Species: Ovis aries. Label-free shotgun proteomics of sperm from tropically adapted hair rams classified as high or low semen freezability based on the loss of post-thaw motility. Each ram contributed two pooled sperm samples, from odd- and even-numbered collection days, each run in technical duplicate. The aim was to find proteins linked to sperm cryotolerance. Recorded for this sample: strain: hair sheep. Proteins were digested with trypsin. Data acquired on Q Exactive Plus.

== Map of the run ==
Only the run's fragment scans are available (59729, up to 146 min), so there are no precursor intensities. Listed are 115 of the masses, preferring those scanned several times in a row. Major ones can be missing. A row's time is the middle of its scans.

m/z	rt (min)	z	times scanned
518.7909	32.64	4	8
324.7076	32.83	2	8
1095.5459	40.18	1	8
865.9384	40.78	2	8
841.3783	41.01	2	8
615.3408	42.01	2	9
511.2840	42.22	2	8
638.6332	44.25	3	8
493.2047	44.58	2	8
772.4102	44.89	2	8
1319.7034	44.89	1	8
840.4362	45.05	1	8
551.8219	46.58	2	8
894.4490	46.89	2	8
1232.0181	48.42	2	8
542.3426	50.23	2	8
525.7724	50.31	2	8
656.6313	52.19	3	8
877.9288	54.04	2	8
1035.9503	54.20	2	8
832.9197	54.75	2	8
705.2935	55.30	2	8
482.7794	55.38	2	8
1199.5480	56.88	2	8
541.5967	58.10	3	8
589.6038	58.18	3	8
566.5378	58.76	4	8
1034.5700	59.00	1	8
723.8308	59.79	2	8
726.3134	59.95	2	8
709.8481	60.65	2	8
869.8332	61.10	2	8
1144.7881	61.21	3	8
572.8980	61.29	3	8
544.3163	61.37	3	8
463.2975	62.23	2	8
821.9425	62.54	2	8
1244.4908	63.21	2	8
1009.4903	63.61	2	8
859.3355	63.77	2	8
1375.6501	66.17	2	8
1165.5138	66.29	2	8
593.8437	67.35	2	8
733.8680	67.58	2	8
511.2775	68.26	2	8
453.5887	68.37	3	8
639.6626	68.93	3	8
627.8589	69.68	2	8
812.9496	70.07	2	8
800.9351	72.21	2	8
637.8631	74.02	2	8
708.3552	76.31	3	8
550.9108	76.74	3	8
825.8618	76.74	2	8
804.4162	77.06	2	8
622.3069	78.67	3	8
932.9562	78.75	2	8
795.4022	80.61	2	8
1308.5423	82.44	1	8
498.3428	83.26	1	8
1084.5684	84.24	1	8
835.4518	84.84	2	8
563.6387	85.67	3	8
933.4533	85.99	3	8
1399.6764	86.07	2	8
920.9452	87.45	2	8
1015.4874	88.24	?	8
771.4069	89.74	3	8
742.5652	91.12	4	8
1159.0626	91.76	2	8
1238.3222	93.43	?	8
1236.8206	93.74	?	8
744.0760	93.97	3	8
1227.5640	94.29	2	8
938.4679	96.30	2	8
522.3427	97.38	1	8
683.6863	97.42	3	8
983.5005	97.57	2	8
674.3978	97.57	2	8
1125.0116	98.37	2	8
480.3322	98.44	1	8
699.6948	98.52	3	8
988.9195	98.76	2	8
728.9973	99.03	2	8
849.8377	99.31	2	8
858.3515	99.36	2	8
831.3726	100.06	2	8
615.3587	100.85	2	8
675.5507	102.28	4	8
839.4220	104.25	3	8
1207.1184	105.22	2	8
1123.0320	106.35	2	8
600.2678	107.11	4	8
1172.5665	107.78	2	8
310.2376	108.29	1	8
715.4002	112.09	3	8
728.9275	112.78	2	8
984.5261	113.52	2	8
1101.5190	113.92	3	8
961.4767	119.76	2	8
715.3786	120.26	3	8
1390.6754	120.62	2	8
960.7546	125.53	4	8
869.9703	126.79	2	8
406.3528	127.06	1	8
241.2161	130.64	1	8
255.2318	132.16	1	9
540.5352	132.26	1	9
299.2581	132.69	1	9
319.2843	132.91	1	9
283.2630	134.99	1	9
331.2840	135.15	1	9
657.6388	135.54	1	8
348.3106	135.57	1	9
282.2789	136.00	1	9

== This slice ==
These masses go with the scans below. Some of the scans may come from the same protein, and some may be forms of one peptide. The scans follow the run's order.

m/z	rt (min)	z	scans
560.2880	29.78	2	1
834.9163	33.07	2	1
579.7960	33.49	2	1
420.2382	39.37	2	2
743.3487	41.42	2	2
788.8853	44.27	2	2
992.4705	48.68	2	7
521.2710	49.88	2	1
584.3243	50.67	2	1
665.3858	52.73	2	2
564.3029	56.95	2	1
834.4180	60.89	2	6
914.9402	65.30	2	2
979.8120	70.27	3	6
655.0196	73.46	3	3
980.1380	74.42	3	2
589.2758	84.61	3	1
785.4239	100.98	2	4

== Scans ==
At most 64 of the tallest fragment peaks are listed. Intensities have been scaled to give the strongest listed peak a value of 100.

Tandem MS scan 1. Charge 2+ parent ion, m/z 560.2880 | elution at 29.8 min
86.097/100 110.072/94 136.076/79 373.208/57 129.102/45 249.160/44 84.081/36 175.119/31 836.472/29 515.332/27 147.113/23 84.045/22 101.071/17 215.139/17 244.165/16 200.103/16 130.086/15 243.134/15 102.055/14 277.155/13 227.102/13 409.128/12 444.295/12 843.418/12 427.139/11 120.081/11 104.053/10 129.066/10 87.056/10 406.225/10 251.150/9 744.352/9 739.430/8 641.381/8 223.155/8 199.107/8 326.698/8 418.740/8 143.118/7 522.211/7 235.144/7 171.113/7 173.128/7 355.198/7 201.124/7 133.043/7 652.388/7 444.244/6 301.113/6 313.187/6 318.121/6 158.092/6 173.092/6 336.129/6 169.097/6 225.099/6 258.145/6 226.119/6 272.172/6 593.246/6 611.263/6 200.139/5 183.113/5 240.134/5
What it could be:
  LYVDNAAPEK [confident]
Source protein: Dynein axonemal heavy chain 8 (DNAH8, A0AC11BHY2)
Fragment matches:
86.097,immonium L/I
136.076,immonium Y
373.208,y3
129.102,y1-H2O
249.160,a2
84.081,immonium K-NH3
147.113,y1
84.045,immonium E-H2O
130.086,y1-NH3
102.055,immonium E
277.155,b2
843.418,y8
87.056,immonium N
744.352,y7
355.198,y3-H2O
444.244,y4
301.113,internal DNA
258.145,y5 2+
240.134,internal AAP

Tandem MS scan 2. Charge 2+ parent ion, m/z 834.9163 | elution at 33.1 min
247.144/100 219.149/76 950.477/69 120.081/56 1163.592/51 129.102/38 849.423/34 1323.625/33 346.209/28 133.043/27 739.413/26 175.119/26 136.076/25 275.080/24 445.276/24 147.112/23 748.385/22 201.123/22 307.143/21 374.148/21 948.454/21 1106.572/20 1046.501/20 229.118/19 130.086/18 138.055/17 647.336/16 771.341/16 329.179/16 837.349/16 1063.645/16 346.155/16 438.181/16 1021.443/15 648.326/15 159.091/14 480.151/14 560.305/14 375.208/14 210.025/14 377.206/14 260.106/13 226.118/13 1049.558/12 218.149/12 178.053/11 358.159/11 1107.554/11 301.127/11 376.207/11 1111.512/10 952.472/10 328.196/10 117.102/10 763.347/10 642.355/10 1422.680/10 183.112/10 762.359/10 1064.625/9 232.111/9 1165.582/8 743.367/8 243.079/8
What it could be:
  VFVC[Carbamidomethyl]GGVTTTSDVQAK [confident]
Source protein: Calicin (JEQ12_009030, A0A6P7DQ58)
Fragment matches:
247.144,b2
219.149,a2
950.477,y9
120.081,immonium F
1163.592,y12
129.102,y1-H2O
849.423,y8
1323.625,b13
346.209,b3
133.043,immonium C(cam)
275.080,internal C[Carbamidomethyl]GG
445.276,y4
147.112,y1
748.385,y7
201.123,y2-NH3
374.148,internal VC[Carbamidomethyl]GG
1106.572,y11
130.086,y1-NH3
647.336,y6
329.179,y3-NH3
560.305,y5
260.106,internal VC[Carbamidomethyl]
1049.558,y10
218.149,y2
328.196,y3-H2O
1422.680,y14
232.111,internal VC[Carbamidomethyl]-CO

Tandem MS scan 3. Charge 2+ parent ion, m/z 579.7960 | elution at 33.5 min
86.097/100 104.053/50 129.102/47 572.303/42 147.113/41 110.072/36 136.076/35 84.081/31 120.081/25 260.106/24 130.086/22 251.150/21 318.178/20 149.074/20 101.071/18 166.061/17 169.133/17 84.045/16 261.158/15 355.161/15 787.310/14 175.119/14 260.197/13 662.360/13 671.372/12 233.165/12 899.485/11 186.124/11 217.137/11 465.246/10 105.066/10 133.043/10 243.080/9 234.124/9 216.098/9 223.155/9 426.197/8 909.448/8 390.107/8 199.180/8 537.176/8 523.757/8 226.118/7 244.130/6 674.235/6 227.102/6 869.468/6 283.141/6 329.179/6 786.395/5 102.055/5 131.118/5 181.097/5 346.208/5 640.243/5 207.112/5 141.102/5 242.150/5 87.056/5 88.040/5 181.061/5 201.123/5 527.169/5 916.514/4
What it could be:
  MQLDVPEQAK [confident]
Source protein: Dynein axonemal heavy chain 8 (DNAH8, A0AC11BHY2)
Fragment matches:
86.097,immonium L/I
104.053,immonium M
129.102,y1-H2O
572.303,y5
147.113,y1
84.081,immonium K-NH3
260.106,b2
130.086,y1-NH3
101.071,immonium Q
84.045,immonium E-H2O
355.161,internal PEQ
671.372,y6
899.485,y8
243.080,b2-NH3
426.197,internal PEQA
329.179,y3-NH3
786.395,y7
102.055,immonium E
346.208,y3
88.040,immonium D
201.123,y2-NH3

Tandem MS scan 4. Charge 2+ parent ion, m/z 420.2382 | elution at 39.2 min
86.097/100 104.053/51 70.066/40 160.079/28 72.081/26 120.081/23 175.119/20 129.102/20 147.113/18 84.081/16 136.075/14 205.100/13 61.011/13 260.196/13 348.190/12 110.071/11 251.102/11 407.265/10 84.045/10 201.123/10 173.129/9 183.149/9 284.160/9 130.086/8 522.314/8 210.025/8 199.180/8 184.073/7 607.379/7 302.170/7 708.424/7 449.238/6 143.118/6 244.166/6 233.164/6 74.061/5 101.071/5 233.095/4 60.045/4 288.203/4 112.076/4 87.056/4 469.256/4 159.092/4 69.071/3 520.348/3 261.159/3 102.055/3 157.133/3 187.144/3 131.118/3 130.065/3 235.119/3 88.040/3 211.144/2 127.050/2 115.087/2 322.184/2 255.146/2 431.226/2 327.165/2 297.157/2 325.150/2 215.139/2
What it could be:
  MTSLFIK [confident]
Source protein: Dynein axonemal heavy chain 8 (DNAH8, A0AC11BHY2)
Fragment matches:
86.097,immonium L/I
104.053,immonium M
120.081,immonium F
129.102,y1-H2O
147.113,y1
84.081,immonium K-NH3
205.100,a2
260.196,y2
348.190,internal SLF
407.265,y3
284.160,internal TSL-H2O
130.086,y1-NH3
607.379,y5
302.170,internal TSL
708.424,y6
449.238,internal TSLF
74.061,immonium T
233.095,b2
60.045,immonium S
520.348,y4

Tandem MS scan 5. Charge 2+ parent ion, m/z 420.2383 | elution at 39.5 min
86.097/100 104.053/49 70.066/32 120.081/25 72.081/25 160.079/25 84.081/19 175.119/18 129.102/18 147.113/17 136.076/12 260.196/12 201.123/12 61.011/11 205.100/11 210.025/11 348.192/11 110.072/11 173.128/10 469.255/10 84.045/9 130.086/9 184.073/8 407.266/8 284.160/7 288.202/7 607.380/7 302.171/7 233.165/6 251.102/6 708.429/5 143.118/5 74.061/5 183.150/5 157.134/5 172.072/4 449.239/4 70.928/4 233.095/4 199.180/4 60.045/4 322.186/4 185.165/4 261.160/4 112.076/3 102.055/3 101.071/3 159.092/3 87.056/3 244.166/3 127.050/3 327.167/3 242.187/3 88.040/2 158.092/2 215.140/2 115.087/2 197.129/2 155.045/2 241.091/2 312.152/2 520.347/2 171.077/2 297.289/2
Same precursor as scan 4 and at about the same time. The peaks in common include that scan's b2, y1, y2, y3, y4, y5 and y6.
What it could be:
  MTSLFIK [confident]
Source protein: Dynein axonemal heavy chain 8 (DNAH8, A0AC11BHY2)
Fragment matches:
86.097,immonium L/I
104.053,immonium M
120.081,immonium F
84.081,immonium K-NH3
129.102,y1-H2O
147.113,y1
260.196,y2
205.100,a2
348.192,internal SLF
130.086,y1-NH3
407.266,y3
284.160,internal TSL-H2O
607.380,y5
302.171,internal TSL
708.429,y6
74.061,immonium T
449.239,internal TSLF
233.095,b2
60.045,immonium S
242.187,y2-H2O
520.347,y4

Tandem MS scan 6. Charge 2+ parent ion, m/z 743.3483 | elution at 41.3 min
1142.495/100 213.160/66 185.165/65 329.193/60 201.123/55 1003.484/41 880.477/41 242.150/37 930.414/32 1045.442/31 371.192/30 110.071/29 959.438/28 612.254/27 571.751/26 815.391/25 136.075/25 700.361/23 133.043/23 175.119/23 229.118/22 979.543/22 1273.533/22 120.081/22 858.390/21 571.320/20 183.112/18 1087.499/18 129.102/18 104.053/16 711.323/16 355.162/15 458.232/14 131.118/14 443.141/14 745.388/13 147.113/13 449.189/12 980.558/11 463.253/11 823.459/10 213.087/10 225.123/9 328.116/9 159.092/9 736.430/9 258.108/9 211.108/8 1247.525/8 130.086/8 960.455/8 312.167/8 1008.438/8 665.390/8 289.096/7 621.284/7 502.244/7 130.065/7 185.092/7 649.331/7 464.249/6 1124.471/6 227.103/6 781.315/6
What it could be:
  IVMPDDDELEPGR [confident]
Source protein: Dynein axonemal heavy chain 8 (DNAH8, A0AC11BHY2)
Fragment matches:
1142.495,y10
213.160,b2
185.165,a2
329.193,y3
930.414,y8
1045.442,y9
571.751,y10 2+
815.391,y7
700.361,y6
175.119,y1
1273.533,y11
571.320,y5
104.053,immonium M
458.232,y4
443.141,internal PDDD
213.087,internal PD
328.116,internal PDD
312.167,y3-NH3
185.092,internal PD-CO
227.103,internal EP
Probable second peptide in the scan: LQELPEQWTNTK, 2+, precursor 743.88. Ions: y1 147.113, b2 242.150, b3 371.192, y4 463.253, y5 649.331, y8 1003.484

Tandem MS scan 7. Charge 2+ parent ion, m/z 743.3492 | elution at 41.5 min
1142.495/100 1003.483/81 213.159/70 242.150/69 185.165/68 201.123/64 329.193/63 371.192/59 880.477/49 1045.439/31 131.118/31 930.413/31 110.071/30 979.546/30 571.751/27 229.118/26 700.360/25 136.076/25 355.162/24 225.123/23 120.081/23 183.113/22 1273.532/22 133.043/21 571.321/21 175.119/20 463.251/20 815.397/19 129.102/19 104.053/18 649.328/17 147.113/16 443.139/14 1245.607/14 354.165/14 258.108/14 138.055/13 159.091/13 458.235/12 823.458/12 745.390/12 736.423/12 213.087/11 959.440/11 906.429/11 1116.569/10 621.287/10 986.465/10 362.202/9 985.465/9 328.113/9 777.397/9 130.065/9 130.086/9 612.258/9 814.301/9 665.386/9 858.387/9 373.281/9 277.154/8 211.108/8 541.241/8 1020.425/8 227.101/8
Same precursor as scan 6 and at about the same time. Shared peaks include that scan's y4, y5, y6, y8, y9, y10, y10 2+ and y11.
What it could be:
  IVMPDDDELEPGR [confident]
Source protein: Dynein axonemal heavy chain 8 (DNAH8, A0AC11BHY2)
Fragment matches:
1142.495,y10
213.159,b2
185.165,a2
329.193,y3
1045.439,y9
930.413,y8
571.751,y10 2+
700.360,y6
1273.532,y11
571.321,y5
175.119,y1
104.053,immonium M
443.139,internal PDDD
458.235,y4
328.113,internal PDD
Probable second peptide in the scan: LQELPEQWTNTK, 2+, precursor 743.88. Ions: y1 147.113, b2 242.150, y3 362.202, b3 371.192, y4 463.251, y5 649.328, y7 906.429, y8 1003.483, y9 1116.569, y10 1245.607

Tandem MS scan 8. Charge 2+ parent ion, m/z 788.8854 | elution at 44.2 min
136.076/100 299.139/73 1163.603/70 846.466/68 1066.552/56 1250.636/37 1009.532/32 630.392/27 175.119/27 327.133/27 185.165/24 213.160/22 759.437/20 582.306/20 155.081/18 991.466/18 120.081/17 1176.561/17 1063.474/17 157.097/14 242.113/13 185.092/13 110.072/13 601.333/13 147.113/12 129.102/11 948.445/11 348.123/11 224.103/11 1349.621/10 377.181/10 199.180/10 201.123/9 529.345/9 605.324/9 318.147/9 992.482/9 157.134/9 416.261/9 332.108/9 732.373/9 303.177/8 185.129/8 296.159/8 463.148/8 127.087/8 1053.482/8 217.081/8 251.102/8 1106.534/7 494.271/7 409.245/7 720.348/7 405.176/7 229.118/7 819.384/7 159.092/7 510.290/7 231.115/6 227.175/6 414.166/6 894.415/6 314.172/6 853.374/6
What it could be:
  YYSPGYSETLLQR [confident]
Source protein: Sperm associated antigen 6 (SPAG6, A0AC11CK46)
Fragment matches:
136.076,immonium Y
299.139,a2
1163.603,y10
846.466,y7
1066.552,y9
1250.636,y11
1009.532,y8
630.392,y5
175.119,y1
327.133,b2
759.437,y6
582.306,y10 2+
155.081,internal PG
157.097,internal SP-CO
242.113,internal SPG
185.092,internal SP
224.103,internal SPG-H2O
199.180,internal LL-CO
529.345,y4
318.147,internal PGY
416.261,y3
303.177,y2
127.087,internal PG-CO
217.081,internal SE
251.102,internal YS
405.176,internal YSPG
227.175,internal LL
414.166,b3

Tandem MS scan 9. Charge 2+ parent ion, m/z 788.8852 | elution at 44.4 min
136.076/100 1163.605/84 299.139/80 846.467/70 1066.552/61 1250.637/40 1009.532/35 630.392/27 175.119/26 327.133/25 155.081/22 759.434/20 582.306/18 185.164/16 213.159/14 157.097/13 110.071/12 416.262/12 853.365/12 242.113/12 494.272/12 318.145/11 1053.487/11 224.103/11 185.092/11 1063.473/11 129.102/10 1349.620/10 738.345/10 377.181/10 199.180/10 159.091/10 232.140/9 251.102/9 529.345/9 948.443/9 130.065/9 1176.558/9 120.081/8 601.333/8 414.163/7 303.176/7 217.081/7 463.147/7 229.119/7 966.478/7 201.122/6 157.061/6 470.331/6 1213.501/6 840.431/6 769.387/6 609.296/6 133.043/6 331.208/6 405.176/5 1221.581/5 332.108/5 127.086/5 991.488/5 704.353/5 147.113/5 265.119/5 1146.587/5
The same precursor as scan 8 and at about the same time. Recurring here: scan 8's y5, y6, y7, y8, y9, y10, y10 2+ and y11.
What it could be:
  YYSPGYSETLLQR [confident]
Source protein: Sperm associated antigen 6 (SPAG6, A0AC11CK46)
Fragment matches:
136.076,immonium Y
1163.605,y10
299.139,a2
846.467,y7
1066.552,y9
1250.637,y11
1009.532,y8
630.392,y5
175.119,y1
327.133,b2
155.081,internal PG
759.434,y6
582.306,y10 2+
157.097,internal SP-CO
416.262,y3
242.113,internal SPG
318.145,internal PGY
224.103,internal SPG-H2O
185.092,internal SP
251.102,internal YS
529.345,y4
414.163,b3
303.176,y2
217.081,internal SE
405.176,internal YSPG
127.086,internal PG-CO
1146.587,y10-NH3

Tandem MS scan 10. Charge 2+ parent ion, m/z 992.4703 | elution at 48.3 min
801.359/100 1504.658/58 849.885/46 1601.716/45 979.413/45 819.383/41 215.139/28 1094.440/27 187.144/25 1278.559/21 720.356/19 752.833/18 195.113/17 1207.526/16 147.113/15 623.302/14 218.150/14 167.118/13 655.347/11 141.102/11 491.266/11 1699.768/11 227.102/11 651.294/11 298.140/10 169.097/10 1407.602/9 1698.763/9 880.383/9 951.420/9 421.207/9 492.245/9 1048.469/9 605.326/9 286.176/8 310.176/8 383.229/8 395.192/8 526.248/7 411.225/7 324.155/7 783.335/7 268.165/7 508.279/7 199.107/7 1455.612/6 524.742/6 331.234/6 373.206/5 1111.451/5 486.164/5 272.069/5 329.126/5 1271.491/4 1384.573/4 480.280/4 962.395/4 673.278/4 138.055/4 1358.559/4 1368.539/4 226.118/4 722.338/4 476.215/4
What it could be:
  TLAPPPEALDC[Carbamidomethyl]PAC[Carbamidomethyl]C[Carbamidomethyl]LAK [confident]
Source protein: Calicin (JEQ12_009030, A0A6P7DQ58)
Fragment matches:
801.359,y14 2+
1504.658,y13
849.885,y15 2+
1601.716,y14
979.413,y8
819.383,y7
215.139,b2
1094.440,y9
187.144,a2
1278.559,y11
752.833,y13 2+
195.113,internal PP
1207.526,y10
147.113,y1
623.302,internal PPEALD
218.150,y2
167.118,internal PP-CO
141.102,internal AP-CO
491.266,y4
1699.768,y15 isotope
227.102,internal PE
651.294,y5
298.140,internal PEA
169.097,internal AP
1407.602,y12
1698.763,y15
421.207,internal PPPE
492.245,internal PPPEA
605.326,internal PPPEAL
286.176,b3
383.229,b4
395.192,internal PPEA
526.248,internal PEALD
411.225,internal PEAL
324.155,internal PPE
268.165,b3-H2O
508.279,internal PPEAL
199.107,internal PE-CO
331.234,y3
329.126,internal C[Carbamidomethyl]PA
480.280,b5
962.395,y8-NH3
673.278,internal PAC[Carbamidomethyl]C[Carbamidomethyl]LA
722.338,y6

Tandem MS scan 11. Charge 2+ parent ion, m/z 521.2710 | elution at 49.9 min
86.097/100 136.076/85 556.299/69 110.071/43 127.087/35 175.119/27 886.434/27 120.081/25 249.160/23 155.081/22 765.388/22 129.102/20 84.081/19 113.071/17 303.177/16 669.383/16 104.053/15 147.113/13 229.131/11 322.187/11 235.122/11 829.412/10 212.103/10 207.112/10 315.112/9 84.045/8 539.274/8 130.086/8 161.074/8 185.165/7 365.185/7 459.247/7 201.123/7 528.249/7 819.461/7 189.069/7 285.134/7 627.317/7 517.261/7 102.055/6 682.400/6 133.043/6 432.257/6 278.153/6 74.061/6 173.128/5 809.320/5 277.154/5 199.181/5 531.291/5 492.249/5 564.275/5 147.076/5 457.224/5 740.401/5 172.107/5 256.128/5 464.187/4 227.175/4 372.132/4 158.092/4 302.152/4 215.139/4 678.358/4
What it could be:
  YLSFLDGAR [confident]
Source protein: Dynein axonemal heavy chain 8 (DNAH8, A0AC11BHY2)
Fragment matches:
86.097,immonium L/I
136.076,immonium Y
175.119,y1
120.081,immonium F
249.160,a2
765.388,y7
303.177,y3
229.131,y2-NH3
277.154,b2
531.291,y5
158.092,y1-NH3
678.358,y6

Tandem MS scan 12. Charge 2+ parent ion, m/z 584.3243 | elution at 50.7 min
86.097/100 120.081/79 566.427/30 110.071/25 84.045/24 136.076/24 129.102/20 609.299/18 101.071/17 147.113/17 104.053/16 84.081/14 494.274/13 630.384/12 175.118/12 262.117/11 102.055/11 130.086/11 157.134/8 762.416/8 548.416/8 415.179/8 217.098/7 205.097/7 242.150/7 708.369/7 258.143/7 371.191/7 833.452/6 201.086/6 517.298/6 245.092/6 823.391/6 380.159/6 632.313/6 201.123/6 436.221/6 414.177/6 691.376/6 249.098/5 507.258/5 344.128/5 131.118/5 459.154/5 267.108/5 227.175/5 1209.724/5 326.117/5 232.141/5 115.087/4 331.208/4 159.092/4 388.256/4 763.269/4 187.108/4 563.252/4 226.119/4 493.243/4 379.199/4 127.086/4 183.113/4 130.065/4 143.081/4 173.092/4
What it could be:
  FNYIIEQIK [confident]
Source protein: Dynein axonemal heavy chain 8 (DNAH8, A0AC11BHY2)
Fragment matches:
86.097,immonium L/I
120.081,immonium F
84.045,immonium E-H2O
136.076,immonium Y
129.102,y1-H2O
101.071,immonium Q
147.113,y1
84.081,immonium K-NH3
630.384,y5
262.117,b2
102.055,immonium E
130.086,y1-NH3
371.191,internal IEQ
517.298,y4
245.092,b2-NH3
388.256,y3

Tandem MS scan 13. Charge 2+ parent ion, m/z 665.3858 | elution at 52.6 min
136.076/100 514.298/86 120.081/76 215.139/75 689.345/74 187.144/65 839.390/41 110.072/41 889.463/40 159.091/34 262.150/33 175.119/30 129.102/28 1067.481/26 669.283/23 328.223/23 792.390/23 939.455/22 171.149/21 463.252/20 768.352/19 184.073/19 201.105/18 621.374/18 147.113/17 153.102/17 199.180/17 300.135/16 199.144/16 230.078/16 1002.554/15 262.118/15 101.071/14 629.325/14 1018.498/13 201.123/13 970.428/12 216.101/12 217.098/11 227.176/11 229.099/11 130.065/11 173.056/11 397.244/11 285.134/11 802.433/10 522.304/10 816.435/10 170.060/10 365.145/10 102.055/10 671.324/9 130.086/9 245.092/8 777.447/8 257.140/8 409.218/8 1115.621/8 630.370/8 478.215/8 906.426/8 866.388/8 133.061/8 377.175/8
What it could be:
  TLLISLPESGATK [confident]
Source protein: Dynein axonemal heavy chain 8 (DNAH8, A0AC11BHY2)
Fragment matches:
215.139,b2
689.345,y7
187.144,a2
889.463,y9
129.102,y1-H2O
328.223,b3
463.252,y5
147.113,y1
1002.554,y10
802.433,y8
102.055,immonium E
130.086,y1-NH3
1115.621,y11

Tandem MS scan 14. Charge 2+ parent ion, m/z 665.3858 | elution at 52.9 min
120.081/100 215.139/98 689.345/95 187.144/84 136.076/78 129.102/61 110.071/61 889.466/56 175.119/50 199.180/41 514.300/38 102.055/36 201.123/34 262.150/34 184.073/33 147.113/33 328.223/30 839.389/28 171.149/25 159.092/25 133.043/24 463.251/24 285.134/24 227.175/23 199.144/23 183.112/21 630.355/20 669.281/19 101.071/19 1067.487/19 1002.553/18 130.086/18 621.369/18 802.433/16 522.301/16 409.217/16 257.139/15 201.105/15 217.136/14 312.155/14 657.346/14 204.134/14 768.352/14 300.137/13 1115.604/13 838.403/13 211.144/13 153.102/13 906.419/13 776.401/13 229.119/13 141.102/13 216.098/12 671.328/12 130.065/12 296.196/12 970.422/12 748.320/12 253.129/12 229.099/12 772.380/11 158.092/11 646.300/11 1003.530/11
Same precursor as scan 13 and at about the same time. Recurring here: that scan's b2, b3, y1, y5, y7, y8, y9 and y10.
What it could be:
  TLLISLPESGATK [confident]
Source protein: Dynein axonemal heavy chain 8 (DNAH8, A0AC11BHY2)
Fragment matches:
215.139,b2
689.345,y7
187.144,a2
129.102,y1-H2O
889.466,y9
102.055,immonium E
147.113,y1
328.223,b3
463.251,y5
1002.553,y10
130.086,y1-NH3
802.433,y8
216.098,internal SGA

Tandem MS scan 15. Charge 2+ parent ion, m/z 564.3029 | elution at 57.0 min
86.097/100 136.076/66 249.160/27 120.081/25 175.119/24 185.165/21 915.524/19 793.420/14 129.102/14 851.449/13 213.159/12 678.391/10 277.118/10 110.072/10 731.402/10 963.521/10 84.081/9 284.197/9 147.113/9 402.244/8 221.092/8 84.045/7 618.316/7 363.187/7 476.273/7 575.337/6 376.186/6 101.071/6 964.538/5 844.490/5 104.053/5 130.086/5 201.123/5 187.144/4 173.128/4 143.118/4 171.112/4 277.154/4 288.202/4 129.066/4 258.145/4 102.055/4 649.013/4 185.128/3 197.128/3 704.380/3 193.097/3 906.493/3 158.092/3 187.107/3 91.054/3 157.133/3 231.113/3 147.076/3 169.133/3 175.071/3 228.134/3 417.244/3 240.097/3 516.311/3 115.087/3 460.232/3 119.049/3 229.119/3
What it could be:
  YIFEVLSEK [confident]
Source protein: Dynein axonemal heavy chain 8 (DNAH8, A0AC11BHY2)
Fragment matches:
86.097,immonium L/I
136.076,immonium Y
249.160,a2
120.081,immonium F
129.102,y1-H2O
851.449,y7
277.118,internal FE
84.081,immonium K-NH3
147.113,y1
84.045,immonium E-H2O
363.187,y3
476.273,y4
575.337,y5
376.186,internal FEV
964.538,y8
130.086,y1-NH3
201.123,internal LS
173.128,internal LS-CO
277.154,b2
258.145,y2-H2O
102.055,immonium E
704.380,y6
229.119,internal EV
Probable second peptide in the scan: LVALLNTLDR, 2+, precursor 564.34. Ions: y1 175.119, b2 213.159, b3 284.197, y5 618.316, y6 731.402, y7 844.490, y8 915.524

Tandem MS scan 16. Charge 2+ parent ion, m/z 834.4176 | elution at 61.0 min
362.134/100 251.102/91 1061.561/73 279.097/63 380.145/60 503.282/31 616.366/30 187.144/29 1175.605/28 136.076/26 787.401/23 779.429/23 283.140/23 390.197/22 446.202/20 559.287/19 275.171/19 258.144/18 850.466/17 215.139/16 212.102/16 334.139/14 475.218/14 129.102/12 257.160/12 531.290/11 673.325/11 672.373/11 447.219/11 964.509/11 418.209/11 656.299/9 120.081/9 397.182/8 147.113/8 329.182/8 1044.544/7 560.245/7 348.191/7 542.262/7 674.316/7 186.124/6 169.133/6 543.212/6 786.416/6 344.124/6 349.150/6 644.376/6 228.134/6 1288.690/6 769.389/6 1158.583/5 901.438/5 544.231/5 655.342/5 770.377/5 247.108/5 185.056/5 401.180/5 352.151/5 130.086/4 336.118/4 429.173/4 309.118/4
What it could be:
  DYTINPNAYLLDQK [confident]
Source protein: Calicin (JEQ12_009030, A0A6P7DQ58)
Fragment matches:
362.134,b3-H2O
251.102,a2
1061.561,y9
279.097,b2
380.145,b3
503.282,y4
616.366,y5
187.144,internal TI-CO
1175.605,y10
136.076,immonium Y
779.429,y6
283.140,internal PNA
390.197,y3
446.202,internal PNAY
559.287,internal PNAYL
275.171,y2
258.144,y2-NH3
850.466,y7
215.139,internal TI
212.102,internal NP
475.218,b4-H2O
129.102,y1-H2O
257.160,y2-H2O
531.290,y9 2+
672.373,internal PNAYLL
964.509,y8
397.182,internal NPNA
147.113,y1
329.182,internal TIN
1044.544,y9-NH3
348.191,internal AYL
349.150,internal NAY
228.134,internal IN
1288.690,y11
1158.583,y10-NH3
352.151,a3
130.086,y1-NH3

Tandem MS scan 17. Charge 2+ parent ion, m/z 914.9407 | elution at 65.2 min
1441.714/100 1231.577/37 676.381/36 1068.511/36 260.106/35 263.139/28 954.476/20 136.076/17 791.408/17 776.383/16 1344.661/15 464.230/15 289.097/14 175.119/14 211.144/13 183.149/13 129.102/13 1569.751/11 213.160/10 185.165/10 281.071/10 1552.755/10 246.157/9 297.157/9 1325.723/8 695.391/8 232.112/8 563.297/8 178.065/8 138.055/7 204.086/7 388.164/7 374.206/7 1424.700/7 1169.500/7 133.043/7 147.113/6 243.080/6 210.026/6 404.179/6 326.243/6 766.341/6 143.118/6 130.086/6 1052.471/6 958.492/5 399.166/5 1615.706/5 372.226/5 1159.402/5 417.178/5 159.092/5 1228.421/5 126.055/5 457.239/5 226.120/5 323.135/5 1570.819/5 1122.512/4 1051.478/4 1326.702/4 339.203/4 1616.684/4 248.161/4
What it could be:
  VC[Carbamidomethyl]QPLYNYDLVSMAR [confident]
Source protein: Dynein axonemal heavy chain 8 (DNAH8, A0AC11BHY2)
Fragment matches:
1441.714,y12
1231.577,y10
676.381,y6
1068.511,y9
260.106,b2
954.476,y8
136.076,immonium Y
791.408,y7
776.383,y13-H2O 2+
1344.661,y11
464.230,y4
289.097,internal C[Carbamidomethyl]Q
175.119,y1
211.144,internal PL
183.149,internal PL-CO
213.160,internal LV
185.165,internal LV-CO
1552.755,y13-NH3
246.157,y2
232.112,a2
563.297,y5
388.164,b3
374.206,internal PLY
1424.700,y12-NH3
133.043,immonium C(cam)
766.341,internal PLYNYD
226.120,internal QP
339.203,internal QPL

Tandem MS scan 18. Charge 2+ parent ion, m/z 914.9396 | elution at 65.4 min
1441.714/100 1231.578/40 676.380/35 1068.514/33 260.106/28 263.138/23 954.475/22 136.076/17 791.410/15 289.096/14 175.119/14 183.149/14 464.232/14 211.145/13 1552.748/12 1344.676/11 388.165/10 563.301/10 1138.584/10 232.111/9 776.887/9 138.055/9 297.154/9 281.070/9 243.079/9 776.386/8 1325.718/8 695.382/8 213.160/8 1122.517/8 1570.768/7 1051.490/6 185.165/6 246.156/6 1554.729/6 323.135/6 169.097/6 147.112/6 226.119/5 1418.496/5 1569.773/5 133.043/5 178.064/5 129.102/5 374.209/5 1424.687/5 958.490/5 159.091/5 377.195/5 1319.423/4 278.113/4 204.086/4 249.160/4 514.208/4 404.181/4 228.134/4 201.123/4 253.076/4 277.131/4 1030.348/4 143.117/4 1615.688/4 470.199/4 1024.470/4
The same precursor as scan 17 and at about the same time. Shared peaks include that scan's y4, y5, y6, y7, y8, y9, y10 and y12.
What it could be:
  VC[Carbamidomethyl]QPLYNYDLVSMAR [confident]
Source protein: Dynein axonemal heavy chain 8 (DNAH8, A0AC11BHY2)
Fragment matches:
1441.714,y12
1231.578,y10
676.380,y6
1068.514,y9
260.106,b2
954.475,y8
136.076,immonium Y
791.410,y7
289.096,internal C[Carbamidomethyl]Q
175.119,y1
183.149,internal PL-CO
464.232,y4
211.145,internal PL
1552.748,y13-NH3
388.165,b3
563.301,y5
232.111,a2
776.887,y13-H2O 2+ isotope
776.386,y13-H2O 2+
213.160,internal LV
1570.768,y13 isotope
1051.490,y9-NH3
185.165,internal LV-CO
246.156,y2
226.119,internal QP
1569.773,y13
133.043,immonium C(cam)
374.209,internal PLY
1424.687,y12-NH3
377.195,y3
278.113,internal YN

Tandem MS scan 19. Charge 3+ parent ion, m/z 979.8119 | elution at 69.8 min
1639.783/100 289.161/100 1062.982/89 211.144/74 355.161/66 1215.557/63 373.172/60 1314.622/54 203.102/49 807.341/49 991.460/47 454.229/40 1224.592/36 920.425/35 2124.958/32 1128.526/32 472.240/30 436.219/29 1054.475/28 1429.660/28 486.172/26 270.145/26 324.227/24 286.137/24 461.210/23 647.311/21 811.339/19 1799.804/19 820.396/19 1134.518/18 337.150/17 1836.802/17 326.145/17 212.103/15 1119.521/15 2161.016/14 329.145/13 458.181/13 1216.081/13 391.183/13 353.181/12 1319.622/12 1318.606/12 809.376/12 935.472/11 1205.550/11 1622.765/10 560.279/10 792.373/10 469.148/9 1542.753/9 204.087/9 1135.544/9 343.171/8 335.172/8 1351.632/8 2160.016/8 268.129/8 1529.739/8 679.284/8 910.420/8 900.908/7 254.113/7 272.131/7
What it could be:
  TTTSVPLLPNNC[Carbamidomethyl]PLDVSHAIC[Carbamidomethyl]SVGDNR [confident]
Source protein: Calicin (JEQ12_009030, A0A6P7DQ58)
Fragment matches:
1639.783,y15
289.161,y2
1062.982,y19 2+
211.144,internal PL
1215.557,y11
373.172,b4-H2O
1314.622,y12
203.102,b2
807.341,y7
991.460,y9
1224.592,y22 2+
920.425,y8
2124.958,y19
1128.526,y10
472.240,b5-H2O
1054.475,y19-NH3 2+
1429.660,y13
324.227,internal PLL
286.137,b3-H2O
461.210,y4
647.311,y6
1799.804,y16
820.396,y15 2+
326.145,internal PNN
212.103,internal PN
1119.521,y20 2+
1216.081,y22-NH3 2+
391.183,b4
1622.765,y15-NH3
560.279,y5
272.131,y2-NH3

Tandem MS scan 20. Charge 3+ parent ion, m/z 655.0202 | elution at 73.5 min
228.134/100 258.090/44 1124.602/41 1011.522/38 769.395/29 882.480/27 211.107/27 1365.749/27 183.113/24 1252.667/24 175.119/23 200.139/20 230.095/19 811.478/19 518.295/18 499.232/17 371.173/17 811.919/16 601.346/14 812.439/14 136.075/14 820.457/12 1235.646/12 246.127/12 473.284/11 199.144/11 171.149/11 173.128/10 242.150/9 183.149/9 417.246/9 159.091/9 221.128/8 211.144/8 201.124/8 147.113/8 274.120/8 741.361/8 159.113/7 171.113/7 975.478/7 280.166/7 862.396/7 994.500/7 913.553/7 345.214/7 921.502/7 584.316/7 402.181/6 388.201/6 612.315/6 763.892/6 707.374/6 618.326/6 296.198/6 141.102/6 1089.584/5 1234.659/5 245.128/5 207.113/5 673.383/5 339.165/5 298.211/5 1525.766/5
What it could be:
  LNIPC[Carbamidomethyl]LQLEINHTIER [confident]
Source protein: Dynein axonemal heavy chain 8 (DNAH8, A0AC11BHY2)
Fragment matches:
228.134,b2
258.090,internal PC[Carbamidomethyl]
1124.602,y9
1011.522,y8
769.395,y6
882.480,y7
211.107,b2-NH3
1365.749,y11
1252.667,y10
175.119,y1
200.139,a2
230.095,internal PC[Carbamidomethyl]-CO
518.295,y4
499.232,internal PC[Carbamidomethyl]LQ
371.173,internal IPC[Carbamidomethyl]
811.919,y13 2+
1235.646,y10-NH3
246.127,internal C[Carbamidomethyl]L-CO
242.150,internal LQ
183.149,internal IP-CO
417.246,y3
211.144,internal IP
274.120,internal C[Carbamidomethyl]L
741.361,internal PC[Carbamidomethyl]LQLE
994.500,y8-NH3
402.181,internal C[Carbamidomethyl]LQ
612.315,internal PC[Carbamidomethyl]LQL
618.326,y10-NH3 2+
1234.659,y10-H2O

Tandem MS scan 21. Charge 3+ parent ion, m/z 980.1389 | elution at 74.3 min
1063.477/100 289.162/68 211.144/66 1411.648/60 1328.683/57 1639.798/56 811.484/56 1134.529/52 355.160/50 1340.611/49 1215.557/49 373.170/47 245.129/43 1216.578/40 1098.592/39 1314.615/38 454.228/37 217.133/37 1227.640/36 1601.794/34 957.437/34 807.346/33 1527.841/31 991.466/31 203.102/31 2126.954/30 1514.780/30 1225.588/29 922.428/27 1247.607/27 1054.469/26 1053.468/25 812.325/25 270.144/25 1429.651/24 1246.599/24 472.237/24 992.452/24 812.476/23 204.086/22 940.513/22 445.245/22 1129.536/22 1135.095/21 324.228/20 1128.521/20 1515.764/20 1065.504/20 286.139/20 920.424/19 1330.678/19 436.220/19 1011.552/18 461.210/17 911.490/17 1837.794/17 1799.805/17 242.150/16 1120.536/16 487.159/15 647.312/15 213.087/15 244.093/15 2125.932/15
Compared with scan 19, this peptide measures about 0.98 Da heavier. Shared peaks include scan 19's y8, y9, y10, y11, y12, y13, y15 and y16. Shifted by that mass, divided by the ion's charge: scan 19's y19 to 2125.932, y19 2+ to 1063.477.
What it could be:
  TTTSVPLLPN[Deamidated]NC[Carbamidomethyl]PLDVSHAIC[Carbamidomethyl]SVGDNR [fairly confident]
  TTTSVPLLPNN[Deamidated]C[Carbamidomethyl]PLDVSHAIC[Carbamidomethyl]SVGDNR [doubtful]
Same sequence; the site is what is uncertain.
Source protein: Calicin (JEQ12_009030, A0A6P7DQ58)
Fragment matches (best match):
1063.477,y19 2+
289.162,y2
1411.648,y13-H2O
1639.798,y15
1215.557,y11
373.170,b4-H2O
1216.578,y22-NH3 2+
1314.615,y12
957.437,y17 2+
807.346,y7
991.466,y9
203.102,b2
1054.469,y19-H2O 2+
1429.651,y13
472.237,b5-H2O
324.228,internal PLL
1128.521,y10
286.139,b3-H2O
920.424,y8
461.210,y4
1799.805,y16
487.159,internal PN[Deamidated]NC[Carbamidomethyl]
647.312,y6
2125.932,y19

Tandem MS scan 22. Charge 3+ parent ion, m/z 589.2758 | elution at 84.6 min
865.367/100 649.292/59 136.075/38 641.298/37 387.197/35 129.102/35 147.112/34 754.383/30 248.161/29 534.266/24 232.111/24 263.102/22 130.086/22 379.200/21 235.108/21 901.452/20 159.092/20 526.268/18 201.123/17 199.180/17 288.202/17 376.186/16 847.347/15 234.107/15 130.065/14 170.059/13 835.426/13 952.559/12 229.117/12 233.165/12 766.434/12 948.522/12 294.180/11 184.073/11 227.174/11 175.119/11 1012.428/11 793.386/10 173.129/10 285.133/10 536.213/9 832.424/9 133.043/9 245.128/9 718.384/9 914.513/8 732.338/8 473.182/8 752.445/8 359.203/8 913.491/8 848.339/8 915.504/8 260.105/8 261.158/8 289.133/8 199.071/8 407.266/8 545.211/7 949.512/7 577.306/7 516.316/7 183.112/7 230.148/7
What it could be:
  RTEFDTDFLDFMTK [confident]
Source protein: Dynein axonemal heavy chain 8 (DNAH8, A0AC11BHY2)
Fragment matches:
865.367,b7
649.292,b5
641.298,y5
387.197,b3
129.102,y1-H2O
147.112,y1
754.383,y6
248.161,y2
534.266,b4
263.102,internal FD
130.086,y1-NH3
379.200,y3
235.108,internal FD-CO
901.452,y7
526.268,y4
201.123,internal LD-CO
376.186,internal DFL
847.347,b7-H2O
229.117,internal LD
233.165,internal FL-CO
1012.428,b8
732.338,b6-H2O
359.203,a3
848.339,b7-NH3
261.158,internal FL
230.148,y2-H2O

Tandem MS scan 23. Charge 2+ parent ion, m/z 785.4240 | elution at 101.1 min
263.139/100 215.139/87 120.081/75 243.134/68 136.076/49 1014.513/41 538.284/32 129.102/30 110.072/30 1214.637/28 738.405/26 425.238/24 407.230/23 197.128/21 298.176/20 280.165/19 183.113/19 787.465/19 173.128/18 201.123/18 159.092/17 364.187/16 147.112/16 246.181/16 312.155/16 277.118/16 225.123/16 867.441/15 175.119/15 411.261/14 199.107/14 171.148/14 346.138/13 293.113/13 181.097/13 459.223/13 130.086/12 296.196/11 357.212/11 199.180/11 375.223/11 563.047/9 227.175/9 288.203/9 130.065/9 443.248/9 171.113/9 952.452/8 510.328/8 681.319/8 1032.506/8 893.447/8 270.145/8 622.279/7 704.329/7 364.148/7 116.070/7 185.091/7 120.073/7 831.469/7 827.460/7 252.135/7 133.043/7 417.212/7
What it could be:
  ELISIFESIYEVK [confident]
Source protein: Dynein axonemal heavy chain 8 (DNAH8, A0AC11BHY2)
Fragment matches:
215.139,a2
120.081,immonium F
243.134,b2
136.076,immonium Y
1014.513,y8
538.284,y4
129.102,y1-H2O
1214.637,y10
738.405,y6
425.238,b4-H2O
183.113,internal IS-H2O
173.128,internal IS-CO
201.123,internal IS
364.187,internal SIY
147.112,y1
246.181,y2
277.118,internal FE
225.123,b2-H2O
867.441,y7
346.138,internal FES-H2O
293.113,internal YE
130.086,y1-NH3
357.212,y3-H2O
199.180,internal LI-CO
375.223,y3
227.175,internal LI
443.248,b4
364.148,internal FES

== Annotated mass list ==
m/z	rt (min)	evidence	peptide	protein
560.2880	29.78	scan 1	LYVDNAAPEK	DNAH8
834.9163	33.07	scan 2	VFVC[Carbamidomethyl]GGVTTTSDVQAK	Calicin (A0A6P7DQ58)
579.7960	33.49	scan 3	MQLDVPEQAK	DNAH8
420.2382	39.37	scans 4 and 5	MTSLFIK	DNAH8
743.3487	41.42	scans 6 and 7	IVMPDDDELEPGR	DNAH8
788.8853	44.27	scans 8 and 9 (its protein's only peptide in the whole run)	YYSPGYSETLLQR	SPAG6 (rests on one peptide)
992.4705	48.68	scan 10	TLAPPPEALDC[Carbamidomethyl]PAC[Carbamidomethyl]C[Carbamidomethyl]LAK	Calicin (A0A6P7DQ58)
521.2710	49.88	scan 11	YLSFLDGAR	DNAH8
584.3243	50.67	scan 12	FNYIIEQIK	DNAH8
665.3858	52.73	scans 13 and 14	TLLISLPESGATK	DNAH8
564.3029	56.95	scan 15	YIFEVLSEK	DNAH8
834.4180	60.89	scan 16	DYTINPNAYLLDQK	Calicin (A0A6P7DQ58)
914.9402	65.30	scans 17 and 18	VC[Carbamidomethyl]QPLYNYDLVSMAR	DNAH8
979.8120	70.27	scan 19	TTTSVPLLPNNC[Carbamidomethyl]PLDVSHAIC[Carbamidomethyl]SVGDNR	Calicin (A0A6P7DQ58)
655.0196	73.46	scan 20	LNIPC[Carbamidomethyl]LQLEINHTIER	DNAH8
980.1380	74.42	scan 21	TTTSVPLLPN[Deamidated]NC[Carbamidomethyl]PLDVSHAIC[Carbamidomethyl]SVGDNR (site uncertain)	Calicin (A0A6P7DQ58)
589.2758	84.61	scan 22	RTEFDTDFLDFMTK	DNAH8
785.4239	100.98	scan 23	ELISIFESIYEVK	DNAH8

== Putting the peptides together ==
- Scans 1, 3, 4, 5, 6, 7, 11, 12, 13, 14, 15, 17, 18, 20, 22 and 23: 12 peptides of Dynein axonemal heavy chain 8 (DNAH8, A0AC11BHY2). These scans cover residues 94-106, 172-180, 243-252, 334-342, 425-433, 482-496, 521-527, 658-671, 706-721, 857-866, 968-980 and 1012-1024 of its 4730 residues.
- Scans 2, 10, 16, 19 and 21: 4 peptides of Calicin (JEQ12_009030, A0A6P7DQ58). These scans cover residues 500-556 and 562-579 of its 588 residues.